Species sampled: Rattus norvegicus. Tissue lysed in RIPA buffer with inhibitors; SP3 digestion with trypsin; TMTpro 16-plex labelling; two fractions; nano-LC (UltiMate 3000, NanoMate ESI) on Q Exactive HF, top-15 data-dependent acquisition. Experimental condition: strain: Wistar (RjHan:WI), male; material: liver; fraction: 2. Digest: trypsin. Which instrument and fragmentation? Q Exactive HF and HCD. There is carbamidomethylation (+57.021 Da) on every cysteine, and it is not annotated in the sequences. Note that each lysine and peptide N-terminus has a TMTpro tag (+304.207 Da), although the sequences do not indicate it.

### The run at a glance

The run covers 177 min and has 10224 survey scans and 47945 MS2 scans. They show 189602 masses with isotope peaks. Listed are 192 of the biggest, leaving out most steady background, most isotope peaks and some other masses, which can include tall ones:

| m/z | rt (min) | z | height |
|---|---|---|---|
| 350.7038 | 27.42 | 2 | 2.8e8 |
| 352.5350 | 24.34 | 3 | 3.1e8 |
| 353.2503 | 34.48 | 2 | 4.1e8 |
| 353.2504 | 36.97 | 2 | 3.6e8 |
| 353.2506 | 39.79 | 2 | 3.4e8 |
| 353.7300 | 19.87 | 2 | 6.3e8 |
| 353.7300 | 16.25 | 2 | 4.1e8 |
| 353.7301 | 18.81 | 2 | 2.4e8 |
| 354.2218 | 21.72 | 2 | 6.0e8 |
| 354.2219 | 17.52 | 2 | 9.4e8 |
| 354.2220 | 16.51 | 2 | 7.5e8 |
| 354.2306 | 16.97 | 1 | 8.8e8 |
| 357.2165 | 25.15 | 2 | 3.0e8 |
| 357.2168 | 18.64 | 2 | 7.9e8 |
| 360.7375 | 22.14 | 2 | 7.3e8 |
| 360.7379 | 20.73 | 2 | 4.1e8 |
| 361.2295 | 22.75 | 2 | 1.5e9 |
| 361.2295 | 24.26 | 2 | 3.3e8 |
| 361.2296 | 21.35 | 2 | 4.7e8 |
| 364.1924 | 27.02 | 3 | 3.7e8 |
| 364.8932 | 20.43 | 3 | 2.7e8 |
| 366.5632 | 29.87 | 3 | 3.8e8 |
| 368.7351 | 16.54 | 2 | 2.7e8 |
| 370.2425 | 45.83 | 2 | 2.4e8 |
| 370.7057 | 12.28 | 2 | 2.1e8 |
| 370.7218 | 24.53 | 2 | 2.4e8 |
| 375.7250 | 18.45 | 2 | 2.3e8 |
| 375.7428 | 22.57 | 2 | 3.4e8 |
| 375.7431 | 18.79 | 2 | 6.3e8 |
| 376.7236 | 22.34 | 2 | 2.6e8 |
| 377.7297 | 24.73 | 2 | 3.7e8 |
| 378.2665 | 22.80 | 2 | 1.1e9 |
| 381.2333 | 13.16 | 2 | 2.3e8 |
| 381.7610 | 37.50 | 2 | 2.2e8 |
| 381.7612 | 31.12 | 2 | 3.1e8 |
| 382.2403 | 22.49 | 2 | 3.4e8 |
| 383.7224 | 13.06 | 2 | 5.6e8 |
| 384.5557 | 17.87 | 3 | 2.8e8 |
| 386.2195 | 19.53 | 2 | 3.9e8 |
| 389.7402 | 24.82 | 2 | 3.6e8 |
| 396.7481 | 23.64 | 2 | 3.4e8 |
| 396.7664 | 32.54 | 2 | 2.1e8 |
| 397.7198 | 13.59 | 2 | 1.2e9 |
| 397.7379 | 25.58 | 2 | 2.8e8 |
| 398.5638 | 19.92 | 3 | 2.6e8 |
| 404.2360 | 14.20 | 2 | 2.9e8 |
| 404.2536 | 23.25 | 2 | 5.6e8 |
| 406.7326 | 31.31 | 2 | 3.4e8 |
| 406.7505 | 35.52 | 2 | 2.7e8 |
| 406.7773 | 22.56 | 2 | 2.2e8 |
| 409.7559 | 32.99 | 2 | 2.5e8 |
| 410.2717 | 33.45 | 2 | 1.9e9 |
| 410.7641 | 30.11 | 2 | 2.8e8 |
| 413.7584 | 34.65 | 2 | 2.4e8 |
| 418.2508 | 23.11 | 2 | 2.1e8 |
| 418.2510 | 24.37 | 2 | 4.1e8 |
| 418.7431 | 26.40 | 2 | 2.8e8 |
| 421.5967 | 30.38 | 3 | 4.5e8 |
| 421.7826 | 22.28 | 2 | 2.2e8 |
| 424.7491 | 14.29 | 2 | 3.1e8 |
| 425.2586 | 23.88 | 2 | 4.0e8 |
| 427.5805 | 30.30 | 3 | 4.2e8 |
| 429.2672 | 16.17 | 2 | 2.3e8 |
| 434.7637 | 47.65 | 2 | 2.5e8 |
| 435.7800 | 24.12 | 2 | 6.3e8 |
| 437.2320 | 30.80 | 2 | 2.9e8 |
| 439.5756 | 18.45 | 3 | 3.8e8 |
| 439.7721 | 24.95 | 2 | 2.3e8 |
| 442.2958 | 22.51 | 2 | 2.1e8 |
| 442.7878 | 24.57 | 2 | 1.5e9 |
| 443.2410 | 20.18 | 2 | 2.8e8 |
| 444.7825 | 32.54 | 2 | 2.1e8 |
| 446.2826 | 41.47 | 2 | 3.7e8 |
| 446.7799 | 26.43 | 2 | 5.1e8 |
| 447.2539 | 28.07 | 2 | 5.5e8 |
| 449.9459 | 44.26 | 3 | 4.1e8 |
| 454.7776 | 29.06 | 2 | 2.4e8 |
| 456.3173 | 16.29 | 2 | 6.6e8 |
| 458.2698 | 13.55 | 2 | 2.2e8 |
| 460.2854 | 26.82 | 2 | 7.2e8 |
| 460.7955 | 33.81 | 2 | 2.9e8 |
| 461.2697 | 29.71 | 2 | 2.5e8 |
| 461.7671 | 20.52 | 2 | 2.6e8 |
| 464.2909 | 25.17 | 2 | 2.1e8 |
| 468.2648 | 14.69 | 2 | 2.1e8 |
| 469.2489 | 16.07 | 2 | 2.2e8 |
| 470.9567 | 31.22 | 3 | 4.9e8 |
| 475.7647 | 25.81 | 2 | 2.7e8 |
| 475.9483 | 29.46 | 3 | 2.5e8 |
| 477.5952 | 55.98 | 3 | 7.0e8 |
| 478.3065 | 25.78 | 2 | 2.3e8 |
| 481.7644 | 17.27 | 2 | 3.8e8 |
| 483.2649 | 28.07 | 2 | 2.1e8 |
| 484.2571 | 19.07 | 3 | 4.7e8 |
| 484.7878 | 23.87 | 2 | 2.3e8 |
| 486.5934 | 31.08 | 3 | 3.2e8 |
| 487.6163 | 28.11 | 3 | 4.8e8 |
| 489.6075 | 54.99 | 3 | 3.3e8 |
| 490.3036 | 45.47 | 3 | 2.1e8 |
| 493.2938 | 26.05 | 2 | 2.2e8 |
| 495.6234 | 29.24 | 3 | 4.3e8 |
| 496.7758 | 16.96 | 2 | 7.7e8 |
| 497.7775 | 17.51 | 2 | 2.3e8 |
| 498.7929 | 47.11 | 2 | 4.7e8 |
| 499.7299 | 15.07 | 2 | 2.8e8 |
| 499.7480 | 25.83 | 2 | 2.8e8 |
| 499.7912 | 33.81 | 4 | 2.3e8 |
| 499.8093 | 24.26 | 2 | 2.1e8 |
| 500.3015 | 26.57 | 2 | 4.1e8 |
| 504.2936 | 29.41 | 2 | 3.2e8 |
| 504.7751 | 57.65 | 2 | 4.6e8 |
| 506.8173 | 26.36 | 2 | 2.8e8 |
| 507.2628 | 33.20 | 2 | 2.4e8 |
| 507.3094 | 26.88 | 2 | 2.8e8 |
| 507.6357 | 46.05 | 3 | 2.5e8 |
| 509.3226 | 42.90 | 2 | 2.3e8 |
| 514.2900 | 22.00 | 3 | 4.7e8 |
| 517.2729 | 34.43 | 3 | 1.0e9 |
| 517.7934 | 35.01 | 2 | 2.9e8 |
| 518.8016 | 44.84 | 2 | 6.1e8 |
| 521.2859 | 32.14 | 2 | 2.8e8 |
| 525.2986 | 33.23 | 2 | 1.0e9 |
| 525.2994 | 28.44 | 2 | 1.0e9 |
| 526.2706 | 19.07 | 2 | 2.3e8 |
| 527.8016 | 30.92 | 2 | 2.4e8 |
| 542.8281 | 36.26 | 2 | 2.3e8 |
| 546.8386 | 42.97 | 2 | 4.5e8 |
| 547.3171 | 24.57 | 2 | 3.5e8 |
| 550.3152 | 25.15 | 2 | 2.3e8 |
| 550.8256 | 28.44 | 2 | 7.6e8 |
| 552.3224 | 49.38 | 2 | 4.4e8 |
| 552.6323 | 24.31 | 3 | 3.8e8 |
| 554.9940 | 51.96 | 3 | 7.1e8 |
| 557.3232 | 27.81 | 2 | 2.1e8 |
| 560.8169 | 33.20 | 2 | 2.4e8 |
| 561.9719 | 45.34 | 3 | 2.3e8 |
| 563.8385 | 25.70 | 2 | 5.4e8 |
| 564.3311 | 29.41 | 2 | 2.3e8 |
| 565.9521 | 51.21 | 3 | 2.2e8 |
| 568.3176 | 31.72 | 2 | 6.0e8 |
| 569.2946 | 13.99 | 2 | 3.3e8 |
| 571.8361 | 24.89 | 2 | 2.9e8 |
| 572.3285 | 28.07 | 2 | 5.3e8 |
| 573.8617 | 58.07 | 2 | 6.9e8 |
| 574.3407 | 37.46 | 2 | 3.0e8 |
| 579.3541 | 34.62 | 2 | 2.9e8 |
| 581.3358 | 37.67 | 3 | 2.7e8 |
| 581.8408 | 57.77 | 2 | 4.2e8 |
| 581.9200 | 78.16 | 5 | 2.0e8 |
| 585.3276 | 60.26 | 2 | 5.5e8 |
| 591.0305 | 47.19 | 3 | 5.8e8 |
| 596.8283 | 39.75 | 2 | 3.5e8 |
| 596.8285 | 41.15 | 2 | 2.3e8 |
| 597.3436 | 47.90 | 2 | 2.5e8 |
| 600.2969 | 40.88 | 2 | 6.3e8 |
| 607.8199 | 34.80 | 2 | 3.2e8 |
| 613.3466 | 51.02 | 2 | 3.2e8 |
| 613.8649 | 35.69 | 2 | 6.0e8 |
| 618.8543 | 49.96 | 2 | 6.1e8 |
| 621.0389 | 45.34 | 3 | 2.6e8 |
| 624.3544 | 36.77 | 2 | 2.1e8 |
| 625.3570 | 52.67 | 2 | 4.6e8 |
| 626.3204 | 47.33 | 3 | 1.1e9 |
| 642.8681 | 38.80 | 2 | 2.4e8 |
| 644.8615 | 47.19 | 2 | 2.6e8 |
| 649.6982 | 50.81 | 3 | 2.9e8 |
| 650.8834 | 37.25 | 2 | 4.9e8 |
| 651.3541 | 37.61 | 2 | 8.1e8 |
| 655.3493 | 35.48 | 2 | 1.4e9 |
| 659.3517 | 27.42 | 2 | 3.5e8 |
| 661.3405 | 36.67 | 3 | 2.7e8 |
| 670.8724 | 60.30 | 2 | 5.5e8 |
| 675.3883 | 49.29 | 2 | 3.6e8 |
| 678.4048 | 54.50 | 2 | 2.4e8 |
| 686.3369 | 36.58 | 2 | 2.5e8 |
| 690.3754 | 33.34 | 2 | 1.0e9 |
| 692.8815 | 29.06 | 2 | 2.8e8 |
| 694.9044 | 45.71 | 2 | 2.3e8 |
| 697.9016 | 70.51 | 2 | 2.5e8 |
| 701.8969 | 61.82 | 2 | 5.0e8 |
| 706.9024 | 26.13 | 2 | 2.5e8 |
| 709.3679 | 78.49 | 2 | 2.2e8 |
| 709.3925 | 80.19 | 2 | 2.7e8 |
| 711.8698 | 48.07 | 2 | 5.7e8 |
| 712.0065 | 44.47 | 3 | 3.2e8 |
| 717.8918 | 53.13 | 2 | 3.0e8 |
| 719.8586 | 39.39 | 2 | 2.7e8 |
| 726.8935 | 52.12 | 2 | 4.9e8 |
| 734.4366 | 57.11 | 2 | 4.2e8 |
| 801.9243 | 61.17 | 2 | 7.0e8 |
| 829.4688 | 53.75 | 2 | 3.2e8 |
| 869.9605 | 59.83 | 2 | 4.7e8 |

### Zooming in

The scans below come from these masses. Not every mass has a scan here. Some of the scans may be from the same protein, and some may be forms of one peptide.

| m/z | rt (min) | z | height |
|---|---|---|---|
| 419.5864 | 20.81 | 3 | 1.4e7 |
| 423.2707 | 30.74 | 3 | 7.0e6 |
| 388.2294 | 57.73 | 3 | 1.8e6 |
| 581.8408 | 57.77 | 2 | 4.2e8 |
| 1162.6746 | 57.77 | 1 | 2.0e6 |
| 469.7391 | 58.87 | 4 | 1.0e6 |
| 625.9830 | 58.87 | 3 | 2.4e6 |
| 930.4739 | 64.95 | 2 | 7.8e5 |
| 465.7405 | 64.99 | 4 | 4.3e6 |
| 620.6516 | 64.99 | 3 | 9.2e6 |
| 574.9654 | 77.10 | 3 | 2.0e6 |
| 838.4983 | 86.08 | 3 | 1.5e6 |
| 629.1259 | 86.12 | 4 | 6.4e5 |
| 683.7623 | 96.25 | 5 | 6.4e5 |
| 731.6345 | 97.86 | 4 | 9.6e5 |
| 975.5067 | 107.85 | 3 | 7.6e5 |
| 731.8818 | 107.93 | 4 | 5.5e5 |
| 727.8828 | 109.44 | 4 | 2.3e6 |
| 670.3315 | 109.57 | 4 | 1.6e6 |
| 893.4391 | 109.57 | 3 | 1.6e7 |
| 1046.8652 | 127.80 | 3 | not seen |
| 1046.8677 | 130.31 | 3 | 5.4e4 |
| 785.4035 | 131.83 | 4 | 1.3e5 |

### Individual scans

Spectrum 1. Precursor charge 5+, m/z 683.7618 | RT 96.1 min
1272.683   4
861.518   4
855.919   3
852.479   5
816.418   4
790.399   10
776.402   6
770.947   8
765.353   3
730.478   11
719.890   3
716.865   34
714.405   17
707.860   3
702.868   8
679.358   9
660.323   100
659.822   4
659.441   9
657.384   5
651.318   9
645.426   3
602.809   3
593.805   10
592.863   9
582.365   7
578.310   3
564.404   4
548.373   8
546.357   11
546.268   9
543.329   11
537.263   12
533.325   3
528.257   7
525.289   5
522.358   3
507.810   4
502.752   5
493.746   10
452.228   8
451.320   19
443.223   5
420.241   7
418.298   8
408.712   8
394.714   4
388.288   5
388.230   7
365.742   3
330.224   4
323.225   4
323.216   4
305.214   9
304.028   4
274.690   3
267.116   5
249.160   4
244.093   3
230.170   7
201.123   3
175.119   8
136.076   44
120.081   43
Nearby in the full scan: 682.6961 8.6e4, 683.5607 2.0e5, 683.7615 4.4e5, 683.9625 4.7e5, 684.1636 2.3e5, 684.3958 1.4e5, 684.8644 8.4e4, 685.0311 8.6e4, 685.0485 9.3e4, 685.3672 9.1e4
Candidate peptides:
1. DGTTHSTSLDLFMYLNEVAGKHGVGR picked at isotope +1 (almost certain)
From: Argininosuccinate synthase (Ass1, P09034)
Assignments:
175.119,y1
388.230,y4
525.289,y5
507.810,y7++
543.329,y8++
592.863,y9++
657.384,y10++
714.405,y11++
770.947,y12++
852.479,y13++
420.241,b1
578.310,b3
679.358,b4
816.418,b5
408.712,b5++
452.228,b6++
502.752,b7++
546.268,b8++
602.809,b9++
660.323,b10++
716.865,b11++
790.399,b12++
855.919,b13++
443.223,b6-H2O++
493.746,b7-H2O++
537.263,b8-H2O++
593.805,b9-H2O++
651.318,b10-H2O++
707.860,b11-H2O++
201.123,SL internal
244.093,NE internal
120.081,Imm-F
136.076,Imm-Y
305.214,cleaved tag

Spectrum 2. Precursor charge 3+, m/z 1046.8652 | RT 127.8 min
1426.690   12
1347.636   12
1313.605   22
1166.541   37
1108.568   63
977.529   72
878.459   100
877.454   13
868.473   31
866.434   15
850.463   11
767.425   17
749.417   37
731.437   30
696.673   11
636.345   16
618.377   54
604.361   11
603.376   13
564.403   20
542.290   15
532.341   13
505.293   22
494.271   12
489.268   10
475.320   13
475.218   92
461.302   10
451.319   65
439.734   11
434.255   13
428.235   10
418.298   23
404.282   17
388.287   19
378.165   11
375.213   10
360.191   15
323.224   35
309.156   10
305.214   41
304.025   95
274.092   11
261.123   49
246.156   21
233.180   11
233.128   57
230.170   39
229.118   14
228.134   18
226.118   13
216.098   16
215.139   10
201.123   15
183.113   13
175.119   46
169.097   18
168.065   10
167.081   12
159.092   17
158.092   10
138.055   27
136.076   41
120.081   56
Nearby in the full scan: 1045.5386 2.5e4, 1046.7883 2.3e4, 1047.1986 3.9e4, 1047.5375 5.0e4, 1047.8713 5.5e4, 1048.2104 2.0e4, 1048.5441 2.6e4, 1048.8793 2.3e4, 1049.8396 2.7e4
Candidate peptides:
1. EALMEVM(+15.99)PYVDILFGNETEAATFAR picked at isotope +1 (highly likely)
From: Adenosine kinase (Adk, Q64640)
Assignments:
175.119,y1
246.156,y2
494.271,y4
636.345,y6
866.434,y8
1166.541,y11
1313.605,y12
1426.690,y13
434.255,b1
505.293,b2
618.377,b3
749.417,b4
878.459,b5
977.529,b6
158.092,y1-NH3
375.213,y3-H2O
850.463,a5
360.191,PYV internal
378.165,YVD internal
475.218,PYVD internal
489.268,DILF internal
120.081,Imm-F
136.076,Imm-Y
305.214,cleaved tag

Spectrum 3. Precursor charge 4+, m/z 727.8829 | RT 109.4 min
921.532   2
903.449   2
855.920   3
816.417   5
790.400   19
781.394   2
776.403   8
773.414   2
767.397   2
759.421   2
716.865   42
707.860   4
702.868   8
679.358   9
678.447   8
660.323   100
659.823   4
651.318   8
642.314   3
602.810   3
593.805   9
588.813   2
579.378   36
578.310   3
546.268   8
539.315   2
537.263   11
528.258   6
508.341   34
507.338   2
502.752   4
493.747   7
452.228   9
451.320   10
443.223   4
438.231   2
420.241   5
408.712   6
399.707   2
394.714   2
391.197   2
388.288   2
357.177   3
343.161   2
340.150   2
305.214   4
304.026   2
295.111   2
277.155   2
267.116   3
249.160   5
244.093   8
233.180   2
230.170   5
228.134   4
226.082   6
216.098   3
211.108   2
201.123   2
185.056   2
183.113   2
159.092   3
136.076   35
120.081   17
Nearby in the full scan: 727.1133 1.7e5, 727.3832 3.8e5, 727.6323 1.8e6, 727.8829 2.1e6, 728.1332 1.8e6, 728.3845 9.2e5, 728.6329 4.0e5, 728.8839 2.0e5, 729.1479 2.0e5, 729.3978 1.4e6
Candidate peptides:
1. DGTTHSTSLDLFMYLNEVAGK picked at isotope +1 (almost certain)
From: Argininosuccinate synthase (Ass1, P09034)
Assignments:
451.320,y1
508.341,y2
579.378,y3
678.447,y4
921.532,y6
420.241,b1
578.310,b3
679.358,b4
816.417,b5
408.712,b5++
903.449,b6
452.228,b6++
502.752,b7++
546.268,b8++
602.810,b9++
660.323,b10++
716.865,b11++
790.400,b12++
855.920,b13++
399.707,b5-H2O++
443.223,b6-H2O++
493.747,b7-H2O++
537.263,b8-H2O++
593.805,b9-H2O++
651.318,b10-H2O++
707.860,b11-H2O++
781.394,b12-H2O++
183.113,SL-H2O internal
201.123,SL internal
216.098,NE-CO internal
226.082,NE-H2O internal
228.134,LN internal
244.093,NE internal
249.160,YL-CO internal
267.116,MY-CO internal
277.155,YL internal
295.111,MY internal
343.161,NEV internal
357.177,LNE internal
391.197,YLN internal
120.081,Imm-F
136.076,Imm-Y
305.214,cleaved tag

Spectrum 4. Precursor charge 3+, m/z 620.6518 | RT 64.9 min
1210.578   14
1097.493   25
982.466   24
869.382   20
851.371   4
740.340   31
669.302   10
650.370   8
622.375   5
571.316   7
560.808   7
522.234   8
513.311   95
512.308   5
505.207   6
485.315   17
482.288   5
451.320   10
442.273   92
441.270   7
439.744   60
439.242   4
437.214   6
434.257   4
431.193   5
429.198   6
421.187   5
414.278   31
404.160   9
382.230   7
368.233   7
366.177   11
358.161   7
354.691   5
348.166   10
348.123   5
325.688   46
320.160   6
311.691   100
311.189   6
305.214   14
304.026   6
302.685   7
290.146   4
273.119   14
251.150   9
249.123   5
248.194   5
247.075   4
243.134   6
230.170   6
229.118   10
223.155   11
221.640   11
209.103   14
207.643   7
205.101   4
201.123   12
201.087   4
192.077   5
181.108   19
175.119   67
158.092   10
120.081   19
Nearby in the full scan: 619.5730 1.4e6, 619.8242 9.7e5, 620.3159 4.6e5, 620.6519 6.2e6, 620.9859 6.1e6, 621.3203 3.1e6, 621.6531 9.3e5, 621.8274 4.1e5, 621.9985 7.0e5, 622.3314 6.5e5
Candidate peptides:
1. HAHLDIEAFTMDR (almost certain)
From: Argininosuccinate synthase (Ass1, P09034)
Assignments:
175.119,y1
290.146,y2
421.187,y3
522.234,y4
669.302,y5
740.340,y6
869.382,y7
982.466,y8
1097.493,y9
1210.578,y10
442.273,b1
221.640,b1++
513.311,b2
650.370,b3
325.688,b3++
382.230,b4++
439.744,b5++
560.808,b7++
158.092,y1-NH3
273.119,y2-NH3
404.160,y3-NH3
505.207,y4-NH3
851.371,y7-H2O
414.278,a1
485.315,a2
622.375,a3
181.108,AH-CO internal
201.087,EA internal
201.123,LD-CO internal
209.103,AH internal
223.155,HL-CO internal
229.118,LD internal
243.134,IE internal
247.075,MD internal
249.123,FT internal
251.150,HL internal
320.160,AFT internal
348.123,TMD internal
358.161,DIE internal
366.177,HLD internal
429.198,DIEA internal
437.214,AHLD internal
120.081,Imm-F
305.214,cleaved tag

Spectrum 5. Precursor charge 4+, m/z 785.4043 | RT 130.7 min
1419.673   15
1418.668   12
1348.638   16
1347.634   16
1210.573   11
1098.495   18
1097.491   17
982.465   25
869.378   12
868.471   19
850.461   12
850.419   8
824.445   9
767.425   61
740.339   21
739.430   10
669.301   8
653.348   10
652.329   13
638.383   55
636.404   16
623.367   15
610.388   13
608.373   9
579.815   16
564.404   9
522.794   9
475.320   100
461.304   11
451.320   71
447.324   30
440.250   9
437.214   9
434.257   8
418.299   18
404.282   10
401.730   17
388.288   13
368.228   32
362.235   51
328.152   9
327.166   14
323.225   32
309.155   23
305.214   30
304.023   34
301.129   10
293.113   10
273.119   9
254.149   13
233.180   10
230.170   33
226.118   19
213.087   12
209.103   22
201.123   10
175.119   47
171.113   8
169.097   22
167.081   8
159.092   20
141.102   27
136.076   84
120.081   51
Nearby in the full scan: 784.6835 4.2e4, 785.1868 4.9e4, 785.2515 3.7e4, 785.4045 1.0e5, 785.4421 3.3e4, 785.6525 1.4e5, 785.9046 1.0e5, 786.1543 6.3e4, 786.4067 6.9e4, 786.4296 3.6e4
Relative to scan 4, this peptide measures about 1278.65 Da heavier. The peaks in common include scan 4's y1, y5, y6, y7, y8, y9 and y10.
Candidate peptides:
1. GIYETPAGTILYHAHLDIEAFTMDR (almost certain)
From: Argininosuccinate synthase (Ass1, P09034)
Assignments:
175.119,y1
669.301,y5
740.339,y6
869.378,y7
982.465,y8
1097.491,y9
1210.573,y10
1347.634,y11
1418.668,y12
362.235,b1
475.320,b2
638.383,b3
767.425,b4
868.471,b5
273.119,y2-NH3
850.461,b5-H2O
447.324,a2
610.388,a3
739.430,a4
141.102,PA-CO internal
169.097,PA internal
209.103,HA internal
226.118,PAG internal
293.113,YE internal
301.129,YH internal
327.166,TPAG internal
328.152,ETP internal
437.214,AHLD internal
440.250,PAGTI internal
120.081,Imm-F
136.076,Imm-Y
305.214,cleaved tag
1098.495,y9 iso1
1348.638,y11 iso1
1419.673,y12 iso1

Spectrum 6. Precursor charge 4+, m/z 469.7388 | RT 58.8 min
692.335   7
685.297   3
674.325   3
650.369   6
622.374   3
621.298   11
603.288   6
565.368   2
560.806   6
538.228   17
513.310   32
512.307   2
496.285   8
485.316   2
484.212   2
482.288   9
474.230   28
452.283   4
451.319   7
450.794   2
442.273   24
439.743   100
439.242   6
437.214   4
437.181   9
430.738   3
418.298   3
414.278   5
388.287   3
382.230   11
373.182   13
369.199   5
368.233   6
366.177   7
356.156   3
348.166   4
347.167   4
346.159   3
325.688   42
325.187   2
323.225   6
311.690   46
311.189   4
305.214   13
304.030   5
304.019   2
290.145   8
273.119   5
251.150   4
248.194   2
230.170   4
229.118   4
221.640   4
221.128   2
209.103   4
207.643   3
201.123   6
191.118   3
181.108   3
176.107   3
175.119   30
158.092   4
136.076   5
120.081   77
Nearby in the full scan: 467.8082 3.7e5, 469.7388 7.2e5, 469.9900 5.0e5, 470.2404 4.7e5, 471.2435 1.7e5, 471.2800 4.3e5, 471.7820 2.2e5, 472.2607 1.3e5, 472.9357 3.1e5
Relative to scan 4, the neutral mass is about 15.99 Da heavier. Shared peaks include that scan's b2, b3, b3++, b4++, b5++, b7++, y1 and y2. Shifted by that mass: that scan's y3 to 437.181, y4 to 538.228, y5 to 685.297.
Candidate peptides:
1. HAHLDIEAFTM(+15.99)DR (almost certain)
From: Argininosuccinate synthase (Ass1, P09034)
Assignments:
175.119,y1
290.145,y2
437.181,y3
538.228,y4
685.297,y5
442.273,b1
221.640,b1++
513.310,b2
650.369,b3
325.688,b3++
382.230,b4++
439.743,b5++
496.285,b6++
560.806,b7++
158.092,y1-NH3
273.119,y2-NH3
373.182,y3-CH4SO
474.230,y4-CH4SO
621.298,y5-CH4SO
692.335,y6-CH4SO
430.738,b5-H2O++
414.278,a1
485.316,a2
622.374,a3
181.108,AH-CO internal
201.123,LD-CO internal
209.103,AH internal
229.118,LD internal
251.150,HL internal
366.177,HLD internal
437.214,AHLD internal
120.081,Imm-F
305.214,cleaved tag

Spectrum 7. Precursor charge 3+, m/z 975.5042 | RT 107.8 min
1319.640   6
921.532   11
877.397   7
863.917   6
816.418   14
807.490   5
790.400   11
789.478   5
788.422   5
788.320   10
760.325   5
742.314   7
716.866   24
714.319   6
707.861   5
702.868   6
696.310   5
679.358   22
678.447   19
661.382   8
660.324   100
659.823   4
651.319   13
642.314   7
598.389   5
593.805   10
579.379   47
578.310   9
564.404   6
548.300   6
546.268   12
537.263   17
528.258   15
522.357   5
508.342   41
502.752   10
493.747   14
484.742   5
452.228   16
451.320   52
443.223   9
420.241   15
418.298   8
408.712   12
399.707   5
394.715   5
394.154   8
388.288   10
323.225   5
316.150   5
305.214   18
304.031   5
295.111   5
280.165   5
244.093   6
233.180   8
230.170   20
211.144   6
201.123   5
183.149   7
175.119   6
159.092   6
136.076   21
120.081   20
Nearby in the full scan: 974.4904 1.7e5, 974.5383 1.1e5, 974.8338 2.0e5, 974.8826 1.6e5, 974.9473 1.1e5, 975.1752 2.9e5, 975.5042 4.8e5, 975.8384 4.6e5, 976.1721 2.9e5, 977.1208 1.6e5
Candidate peptides:
1. DGTTHSTSLDLFM(+15.99)YLNEVAGK picked at isotope +1 (almost certain)
From: Argininosuccinate synthase (Ass1, P09034)
Assignments:
451.320,y1
508.342,y2
579.379,y3
678.447,y4
807.490,y5
921.532,y6
420.241,b1
578.310,b3
679.358,b4
816.418,b5
408.712,b5++
452.228,b6++
502.752,b7++
546.268,b8++
1319.640,b10
660.324,b10++
716.866,b11++
790.400,b12++
863.917,b13++
789.478,y5-H2O
399.707,b5-H2O++
443.223,b6-H2O++
493.747,b7-H2O++
537.263,b8-H2O++
593.805,b9-H2O++
651.319,b10-H2O++
707.861,b11-H2O++
788.422,a5
201.123,SL internal
244.093,NE internal
295.111,FM(+15.99) internal
316.150,SLD internal
120.081,Imm-F
136.076,Imm-Y
305.214,cleaved tag

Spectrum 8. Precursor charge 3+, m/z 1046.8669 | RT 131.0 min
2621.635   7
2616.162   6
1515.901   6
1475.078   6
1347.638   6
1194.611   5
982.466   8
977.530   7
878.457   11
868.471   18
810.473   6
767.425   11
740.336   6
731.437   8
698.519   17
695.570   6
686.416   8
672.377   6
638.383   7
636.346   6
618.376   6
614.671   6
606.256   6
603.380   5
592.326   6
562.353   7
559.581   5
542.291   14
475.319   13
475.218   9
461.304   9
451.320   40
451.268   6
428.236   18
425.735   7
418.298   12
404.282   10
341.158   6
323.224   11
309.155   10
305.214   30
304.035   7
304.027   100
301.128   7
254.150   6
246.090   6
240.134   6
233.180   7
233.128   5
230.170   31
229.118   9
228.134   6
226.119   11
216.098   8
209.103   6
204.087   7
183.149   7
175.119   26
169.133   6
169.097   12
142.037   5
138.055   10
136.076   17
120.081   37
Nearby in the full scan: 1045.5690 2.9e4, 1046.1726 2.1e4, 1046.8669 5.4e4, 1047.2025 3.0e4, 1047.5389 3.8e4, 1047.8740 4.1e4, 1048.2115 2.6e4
Same neutral mass as scan 5, in a different charge state and at about the same time. The peaks in common include scan 5's b2, b3, b4, b5, y1, y6, y8 and y11.
Candidate peptides:
1. GIYETPAGTILYHAHLDIEAFTMDR (highly likely)
From: Argininosuccinate synthase (Ass1, P09034)
Assignments:
175.119,y1
740.336,y6
982.466,y8
1347.638,y11
475.319,b2
638.383,b3
767.425,b4
868.471,b5
226.119,PAG internal
120.081,Imm-F
136.076,Imm-Y
305.214,cleaved tag

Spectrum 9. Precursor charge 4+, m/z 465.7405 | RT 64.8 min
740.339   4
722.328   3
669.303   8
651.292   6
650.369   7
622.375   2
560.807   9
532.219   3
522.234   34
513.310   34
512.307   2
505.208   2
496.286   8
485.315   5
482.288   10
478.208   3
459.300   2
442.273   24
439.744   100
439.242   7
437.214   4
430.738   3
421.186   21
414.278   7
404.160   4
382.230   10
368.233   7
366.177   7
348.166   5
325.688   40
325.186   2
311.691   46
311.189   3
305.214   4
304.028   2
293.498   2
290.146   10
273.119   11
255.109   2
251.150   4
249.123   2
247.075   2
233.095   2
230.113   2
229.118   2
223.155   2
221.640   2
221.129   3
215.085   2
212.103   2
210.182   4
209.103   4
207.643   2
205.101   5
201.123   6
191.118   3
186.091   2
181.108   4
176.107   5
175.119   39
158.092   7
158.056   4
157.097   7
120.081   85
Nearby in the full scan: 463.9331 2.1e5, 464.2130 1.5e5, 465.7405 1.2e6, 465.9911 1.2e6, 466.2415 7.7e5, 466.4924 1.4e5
The same neutral mass as scan 4, in a different charge state and at about the same time. Shared peaks include that scan's b5++, b7++, y1, y2, y3, y4, y5 and y6.
Candidate peptides:
1. HAHLDIEAFTMDR (almost certain)
From: Argininosuccinate synthase (Ass1, P09034)
Assignments:
175.119,y1
290.146,y2
421.186,y3
522.234,y4
669.303,y5
740.339,y6
442.273,b1
221.640,b1++
513.310,b2
650.369,b3
325.688,b3++
382.230,b4++
439.744,b5++
293.498,b5+++
496.286,b6++
560.807,b7++
158.092,y1-NH3
273.119,y2-NH3
404.160,y3-NH3
505.208,y4-NH3
651.292,y5-H2O
722.328,y6-H2O
430.738,b5-H2O++
414.278,a1
485.315,a2
622.375,a3
181.108,AH-CO internal
201.123,LD-CO internal
205.101,TM-CO internal
209.103,AH internal
215.085,TM-H2O internal
221.129,FT-CO internal
223.155,HL-CO internal
229.118,LD internal
233.095,TM internal
247.075,MD internal
249.123,FT internal
251.150,HL internal
366.177,HLD internal
437.214,AHLD internal
120.081,Imm-F
305.214,cleaved tag

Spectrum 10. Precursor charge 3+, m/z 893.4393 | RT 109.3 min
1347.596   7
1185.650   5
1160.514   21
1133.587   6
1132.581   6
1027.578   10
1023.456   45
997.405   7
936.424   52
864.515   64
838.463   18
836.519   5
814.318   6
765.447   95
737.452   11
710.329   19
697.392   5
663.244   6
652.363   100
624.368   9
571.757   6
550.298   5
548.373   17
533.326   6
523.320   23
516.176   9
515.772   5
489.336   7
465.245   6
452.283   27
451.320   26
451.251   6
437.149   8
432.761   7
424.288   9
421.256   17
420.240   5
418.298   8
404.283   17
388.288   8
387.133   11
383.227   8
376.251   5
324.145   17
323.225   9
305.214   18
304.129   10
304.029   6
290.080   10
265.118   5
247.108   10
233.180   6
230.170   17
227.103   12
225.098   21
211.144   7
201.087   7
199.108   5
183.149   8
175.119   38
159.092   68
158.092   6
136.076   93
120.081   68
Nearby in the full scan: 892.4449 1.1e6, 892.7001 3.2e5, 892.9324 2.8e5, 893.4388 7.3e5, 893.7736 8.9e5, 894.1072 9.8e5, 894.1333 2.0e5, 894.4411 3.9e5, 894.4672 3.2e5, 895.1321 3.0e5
Candidate peptides:
1. FAELVYTGFWHSPECEFVR (almost certain)
From: Argininosuccinate synthase (Ass1, P09034)
Assignments:
175.119,y1
421.256,y3
550.298,y4
710.329,y5
936.424,y7
1023.456,y8
1160.514,y9
452.283,b1
523.320,b2
652.363,b3
765.447,b4
864.515,b5
1027.578,b6
1185.650,b8
158.092,y1-NH3
571.757,y9-H2O++
424.288,a1
624.368,a3
737.452,a4
836.519,a5
199.108,PE-CO internal
201.087,AE internal
225.098,HS internal
227.103,PE internal
247.108,YT-H2O internal
265.118,YT internal
290.080,EC internal
324.145,WH internal
387.133,PEC internal
437.149,CEF internal
516.176,PECE internal
663.244,PECEF internal
120.081,Imm-F
136.076,Imm-Y
159.092,Imm-W
305.214,cleaved tag

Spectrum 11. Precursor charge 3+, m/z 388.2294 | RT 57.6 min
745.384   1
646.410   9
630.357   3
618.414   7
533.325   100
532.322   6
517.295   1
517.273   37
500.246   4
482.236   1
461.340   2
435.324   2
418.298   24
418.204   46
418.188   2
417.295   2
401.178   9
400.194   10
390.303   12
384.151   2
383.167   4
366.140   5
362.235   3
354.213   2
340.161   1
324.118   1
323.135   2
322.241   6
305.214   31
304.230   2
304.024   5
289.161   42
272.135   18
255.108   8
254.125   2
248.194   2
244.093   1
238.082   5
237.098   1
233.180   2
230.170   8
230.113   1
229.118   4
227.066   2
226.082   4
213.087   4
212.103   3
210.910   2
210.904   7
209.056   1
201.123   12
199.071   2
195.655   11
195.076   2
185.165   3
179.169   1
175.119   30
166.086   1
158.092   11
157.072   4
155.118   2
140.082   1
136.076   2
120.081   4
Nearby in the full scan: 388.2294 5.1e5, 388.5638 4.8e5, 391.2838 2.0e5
Candidate peptides:
1. IDIVENR (almost certain)
From: Argininosuccinate synthase (Ass1, P09034)
Assignments:
175.119,y1
289.161,y2
418.204,y3
517.273,y4
630.357,y5
745.384,y6
418.298,b1
533.325,b2
646.410,b3
158.092,y1-NH3
272.135,y2-NH3
400.194,y3-H2O
401.178,y3-NH3
500.246,y4-NH3
390.303,a1
618.414,a3
201.123,DI-CO internal
226.082,EN-H2O internal
229.118,DI internal
244.093,EN internal
305.214,cleaved tag

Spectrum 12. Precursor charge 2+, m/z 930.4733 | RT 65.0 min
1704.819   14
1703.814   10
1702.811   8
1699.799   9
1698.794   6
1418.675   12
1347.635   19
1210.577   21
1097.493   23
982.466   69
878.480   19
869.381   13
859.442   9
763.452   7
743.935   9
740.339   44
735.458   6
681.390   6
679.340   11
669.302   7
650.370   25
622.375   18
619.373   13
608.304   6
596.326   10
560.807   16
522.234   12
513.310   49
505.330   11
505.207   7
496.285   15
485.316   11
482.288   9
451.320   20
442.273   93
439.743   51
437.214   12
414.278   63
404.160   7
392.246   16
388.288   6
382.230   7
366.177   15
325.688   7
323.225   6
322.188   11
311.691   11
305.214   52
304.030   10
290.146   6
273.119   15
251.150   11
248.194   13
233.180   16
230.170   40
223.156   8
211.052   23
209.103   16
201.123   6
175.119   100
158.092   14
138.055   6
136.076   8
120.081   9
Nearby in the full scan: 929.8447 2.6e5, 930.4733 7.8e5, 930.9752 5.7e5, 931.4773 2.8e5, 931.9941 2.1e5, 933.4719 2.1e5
The same neutral mass as scan 9, at another charge and at about the same time. The peaks in common include scan 9's b3, b6++, b7++, y1, y2, y4, y5 and y6.
Candidate peptides:
1. HAHLDIEAFTMDR (almost certain)
From: Argininosuccinate synthase (Ass1, P09034)
Assignments:
175.119,y1
290.146,y2
522.234,y4
669.302,y5
740.339,y6
869.381,y7
982.466,y8
1097.493,y9
1210.577,y10
1347.635,y11
1418.675,y12
442.273,b1
513.310,b2
650.370,b3
763.452,b4
878.480,b5
496.285,b6++
560.807,b7++
596.326,b8++
158.092,y1-NH3
273.119,y2-NH3
404.160,y3-NH3
505.207,y4-NH3
414.278,a1
485.316,a2
622.375,a3
735.458,a4
209.103,AH internal
223.156,HL-CO internal
251.150,HL internal
322.188,AHL internal
366.177,HLD internal
437.214,AHLD internal
120.081,Imm-F
305.214,cleaved tag

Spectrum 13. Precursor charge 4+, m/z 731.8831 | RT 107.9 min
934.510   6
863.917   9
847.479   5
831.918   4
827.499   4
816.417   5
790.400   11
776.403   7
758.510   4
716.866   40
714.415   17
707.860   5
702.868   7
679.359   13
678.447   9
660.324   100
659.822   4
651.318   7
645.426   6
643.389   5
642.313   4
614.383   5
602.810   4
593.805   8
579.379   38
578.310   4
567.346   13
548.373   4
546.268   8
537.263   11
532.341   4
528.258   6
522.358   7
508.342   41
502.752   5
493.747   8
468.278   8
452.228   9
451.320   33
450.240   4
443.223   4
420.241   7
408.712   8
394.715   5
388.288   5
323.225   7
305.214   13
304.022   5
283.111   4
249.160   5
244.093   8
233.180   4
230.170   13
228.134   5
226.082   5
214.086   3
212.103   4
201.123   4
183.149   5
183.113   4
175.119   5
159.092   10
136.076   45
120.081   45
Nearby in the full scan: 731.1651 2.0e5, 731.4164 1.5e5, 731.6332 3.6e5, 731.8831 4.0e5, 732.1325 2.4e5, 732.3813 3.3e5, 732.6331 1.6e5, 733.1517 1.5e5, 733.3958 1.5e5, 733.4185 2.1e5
Candidate peptides:
1. DGTTHSTSLDLFM(+15.99)YLNEVAGK picked at isotope +1 (almost certain)
From: Argininosuccinate synthase (Ass1, P09034)
Assignments:
451.320,y1
508.342,y2
579.379,y3
678.447,y4
420.241,b1
578.310,b3
679.359,b4
816.417,b5
408.712,b5++
452.228,b6++
502.752,b7++
546.268,b8++
602.810,b9++
660.324,b10++
716.866,b11++
790.400,b12++
863.917,b13++
443.223,b6-H2O++
493.747,b7-H2O++
537.263,b8-H2O++
593.805,b9-H2O++
651.318,b10-H2O++
707.860,b11-H2O++
183.113,SL-H2O internal
201.123,SL internal
226.082,NE-H2O internal
228.134,LN internal
244.093,NE internal
120.081,Imm-F
136.076,Imm-Y
305.214,cleaved tag

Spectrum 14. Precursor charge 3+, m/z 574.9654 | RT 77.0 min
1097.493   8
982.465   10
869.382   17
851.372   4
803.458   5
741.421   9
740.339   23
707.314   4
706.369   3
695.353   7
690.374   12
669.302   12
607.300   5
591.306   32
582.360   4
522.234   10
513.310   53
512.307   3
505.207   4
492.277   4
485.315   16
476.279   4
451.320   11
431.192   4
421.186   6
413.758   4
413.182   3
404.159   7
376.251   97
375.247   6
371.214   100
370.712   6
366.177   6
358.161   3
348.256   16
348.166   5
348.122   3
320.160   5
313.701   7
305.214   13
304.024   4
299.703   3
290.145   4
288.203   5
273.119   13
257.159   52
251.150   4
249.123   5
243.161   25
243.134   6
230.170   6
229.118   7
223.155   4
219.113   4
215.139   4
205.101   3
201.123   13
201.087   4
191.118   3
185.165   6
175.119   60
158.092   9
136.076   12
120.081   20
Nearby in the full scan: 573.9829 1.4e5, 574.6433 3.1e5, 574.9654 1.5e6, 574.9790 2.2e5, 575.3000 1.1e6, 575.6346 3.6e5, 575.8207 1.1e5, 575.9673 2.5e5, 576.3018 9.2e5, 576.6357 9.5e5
Relative to scan 12, this peptide measures about 137.06 Da lighter. Shared peaks include that scan's y1, y2, y4, y5, y6, y7, y8 and y9. Moved by the same mass, divided by the ion's charge: that scan's b2 to 376.251 (b1 here), b3 to 513.310 (b2 here), b5 to 741.421 (b4 here), b7++ to 492.277 (b6++ here).
Candidate peptides:
1. AHLDIEAFTMDR (almost certain)
From: Argininosuccinate synthase (Ass1, P09034)
Assignments:
175.119,y1
290.145,y2
421.186,y3
522.234,y4
669.302,y5
740.339,y6
869.382,y7
982.465,y8
1097.493,y9
376.251,b1
513.310,b2
257.159,b2++
313.701,b3++
741.421,b4
371.214,b4++
492.277,b6++
158.092,y1-NH3
273.119,y2-NH3
404.159,y3-NH3
505.207,y4-NH3
851.372,y7-H2O
348.256,a1
485.315,a2
191.118,AF-CO internal
201.087,EA internal
201.123,LD-CO internal
215.139,IE-CO internal
219.113,AF internal
223.155,HL-CO internal
229.118,LD internal
243.134,IE internal
249.123,FT internal
251.150,HL internal
320.160,AFT internal
348.122,TMD internal
358.161,DIE internal
366.177,HLD internal
120.081,Imm-F
305.214,cleaved tag

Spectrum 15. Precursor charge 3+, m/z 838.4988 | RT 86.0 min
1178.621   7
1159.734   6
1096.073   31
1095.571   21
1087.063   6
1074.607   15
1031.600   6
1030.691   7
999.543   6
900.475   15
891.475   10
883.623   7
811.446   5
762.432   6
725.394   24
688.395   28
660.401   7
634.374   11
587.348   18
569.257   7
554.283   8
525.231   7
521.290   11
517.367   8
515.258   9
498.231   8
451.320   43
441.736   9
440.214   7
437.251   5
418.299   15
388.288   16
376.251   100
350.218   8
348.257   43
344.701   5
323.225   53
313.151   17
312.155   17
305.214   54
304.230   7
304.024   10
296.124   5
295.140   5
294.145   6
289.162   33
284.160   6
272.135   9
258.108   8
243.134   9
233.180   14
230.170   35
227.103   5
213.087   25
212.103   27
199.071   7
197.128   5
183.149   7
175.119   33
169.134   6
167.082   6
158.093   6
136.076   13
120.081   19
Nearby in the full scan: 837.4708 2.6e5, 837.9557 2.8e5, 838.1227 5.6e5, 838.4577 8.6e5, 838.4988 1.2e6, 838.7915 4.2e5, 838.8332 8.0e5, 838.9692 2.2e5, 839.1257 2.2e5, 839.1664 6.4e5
Candidate peptides:
1. APNTPDVLEIEFKK (almost certain)
From: Argininosuccinate synthase (Ass1, P09034)
Assignments:
451.320,y1
883.623,y2
1030.691,y3
1159.734,y4
376.251,b1
587.348,b3
688.395,b4
900.475,b6
999.543,b7
348.257,a1
660.401,a4
295.140,PNT-H2O internal
312.155,PDV internal
313.151,PNT internal
525.231,PNTPD internal
554.283,PDVLE internal
120.081,Imm-F
305.214,cleaved tag

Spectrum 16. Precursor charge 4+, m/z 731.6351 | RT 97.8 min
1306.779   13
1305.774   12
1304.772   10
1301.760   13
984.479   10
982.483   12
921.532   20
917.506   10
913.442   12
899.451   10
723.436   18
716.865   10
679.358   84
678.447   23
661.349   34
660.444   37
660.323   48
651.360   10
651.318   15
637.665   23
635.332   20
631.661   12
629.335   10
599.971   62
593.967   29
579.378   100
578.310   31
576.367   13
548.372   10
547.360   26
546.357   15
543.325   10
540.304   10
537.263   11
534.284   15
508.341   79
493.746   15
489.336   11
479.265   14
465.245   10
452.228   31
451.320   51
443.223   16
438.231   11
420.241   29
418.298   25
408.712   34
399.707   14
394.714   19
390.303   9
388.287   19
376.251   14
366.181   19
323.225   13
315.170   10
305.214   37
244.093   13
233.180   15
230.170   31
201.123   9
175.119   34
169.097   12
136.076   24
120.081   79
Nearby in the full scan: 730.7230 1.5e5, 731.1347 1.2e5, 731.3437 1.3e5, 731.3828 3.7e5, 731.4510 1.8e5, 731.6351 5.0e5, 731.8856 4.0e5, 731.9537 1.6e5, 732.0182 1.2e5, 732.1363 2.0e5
Candidate peptides:
1. DGTTHSTSLDLFM(+15.99)YLNEVAGK (highly likely)
From: Argininosuccinate synthase (Ass1, P09034)
Assignments:
451.320,y1
508.341,y2
579.378,y3
678.447,y4
921.532,y6
420.241,b1
578.310,b3
679.358,b4
408.712,b5++
452.228,b6++
660.323,b10++
716.865,b11++
661.349,b4-H2O
399.707,b5-H2O++
443.223,b6-H2O++
493.746,b7-H2O++
537.263,b8-H2O++
651.318,b10-H2O++
651.360,a4
201.123,SL internal
244.093,NE internal
120.081,Imm-F
136.076,Imm-Y
305.214,cleaved tag

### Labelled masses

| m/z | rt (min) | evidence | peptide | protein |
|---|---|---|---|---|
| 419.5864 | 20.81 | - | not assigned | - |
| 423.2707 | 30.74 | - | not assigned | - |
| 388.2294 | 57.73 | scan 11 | IDIVENR | Ass1 |
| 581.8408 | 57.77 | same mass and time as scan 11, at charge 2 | IDIVENR | Ass1 |
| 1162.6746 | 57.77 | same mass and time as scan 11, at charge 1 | IDIVENR | Ass1 |
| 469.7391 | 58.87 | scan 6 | HAHLDIEAFTM(+15.99)DR | Ass1 |
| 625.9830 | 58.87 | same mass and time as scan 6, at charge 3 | HAHLDIEAFTM(+15.99)DR | Ass1 |
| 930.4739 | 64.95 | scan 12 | HAHLDIEAFTMDR | Ass1 |
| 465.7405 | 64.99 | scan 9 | HAHLDIEAFTMDR | Ass1 |
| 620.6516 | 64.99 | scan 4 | HAHLDIEAFTMDR | Ass1 |
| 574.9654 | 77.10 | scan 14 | AHLDIEAFTMDR | Ass1 |
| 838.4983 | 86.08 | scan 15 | APNTPDVLEIEFKK | Ass1 |
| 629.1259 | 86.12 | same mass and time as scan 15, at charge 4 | APNTPDVLEIEFKK | Ass1 |
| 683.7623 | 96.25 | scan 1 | DGTTHSTSLDLFMYLNEVAGKHGVGR picked at isotope +1 | Ass1 |
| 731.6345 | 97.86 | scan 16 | DGTTHSTSLDLFM(+15.99)YLNEVAGK | Ass1 |
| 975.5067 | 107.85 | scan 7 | DGTTHSTSLDLFM(+15.99)YLNEVAGK picked at isotope +1 | Ass1 |
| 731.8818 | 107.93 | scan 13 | DGTTHSTSLDLFM(+15.99)YLNEVAGK picked at isotope +1 | Ass1 |
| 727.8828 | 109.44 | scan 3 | DGTTHSTSLDLFMYLNEVAGK picked at isotope +1 | Ass1 |
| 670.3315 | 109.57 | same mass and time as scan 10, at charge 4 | FAELVYTGFWHSPECEFVR | Ass1 |
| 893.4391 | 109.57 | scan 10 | FAELVYTGFWHSPECEFVR | Ass1 |
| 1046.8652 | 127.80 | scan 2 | EALMEVM(+15.99)PYVDILFGNETEAATFAR picked at isotope +1 | Adk |
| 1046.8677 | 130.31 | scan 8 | GIYETPAGTILYHAHLDIEAFTMDR | Ass1 |
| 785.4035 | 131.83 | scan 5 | GIYETPAGTILYHAHLDIEAFTMDR | Ass1 |

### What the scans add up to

- Scans 1, 3, 4, 5, 6, 7, 8, 9, 10, 11, 12, 13, 14, 15 and 16: 8 peptides of Argininosuccinate synthase (Ass1, P09034). These scans cover residues 216-229, 240-272, 280-304 and 317-335 of its 412 residues.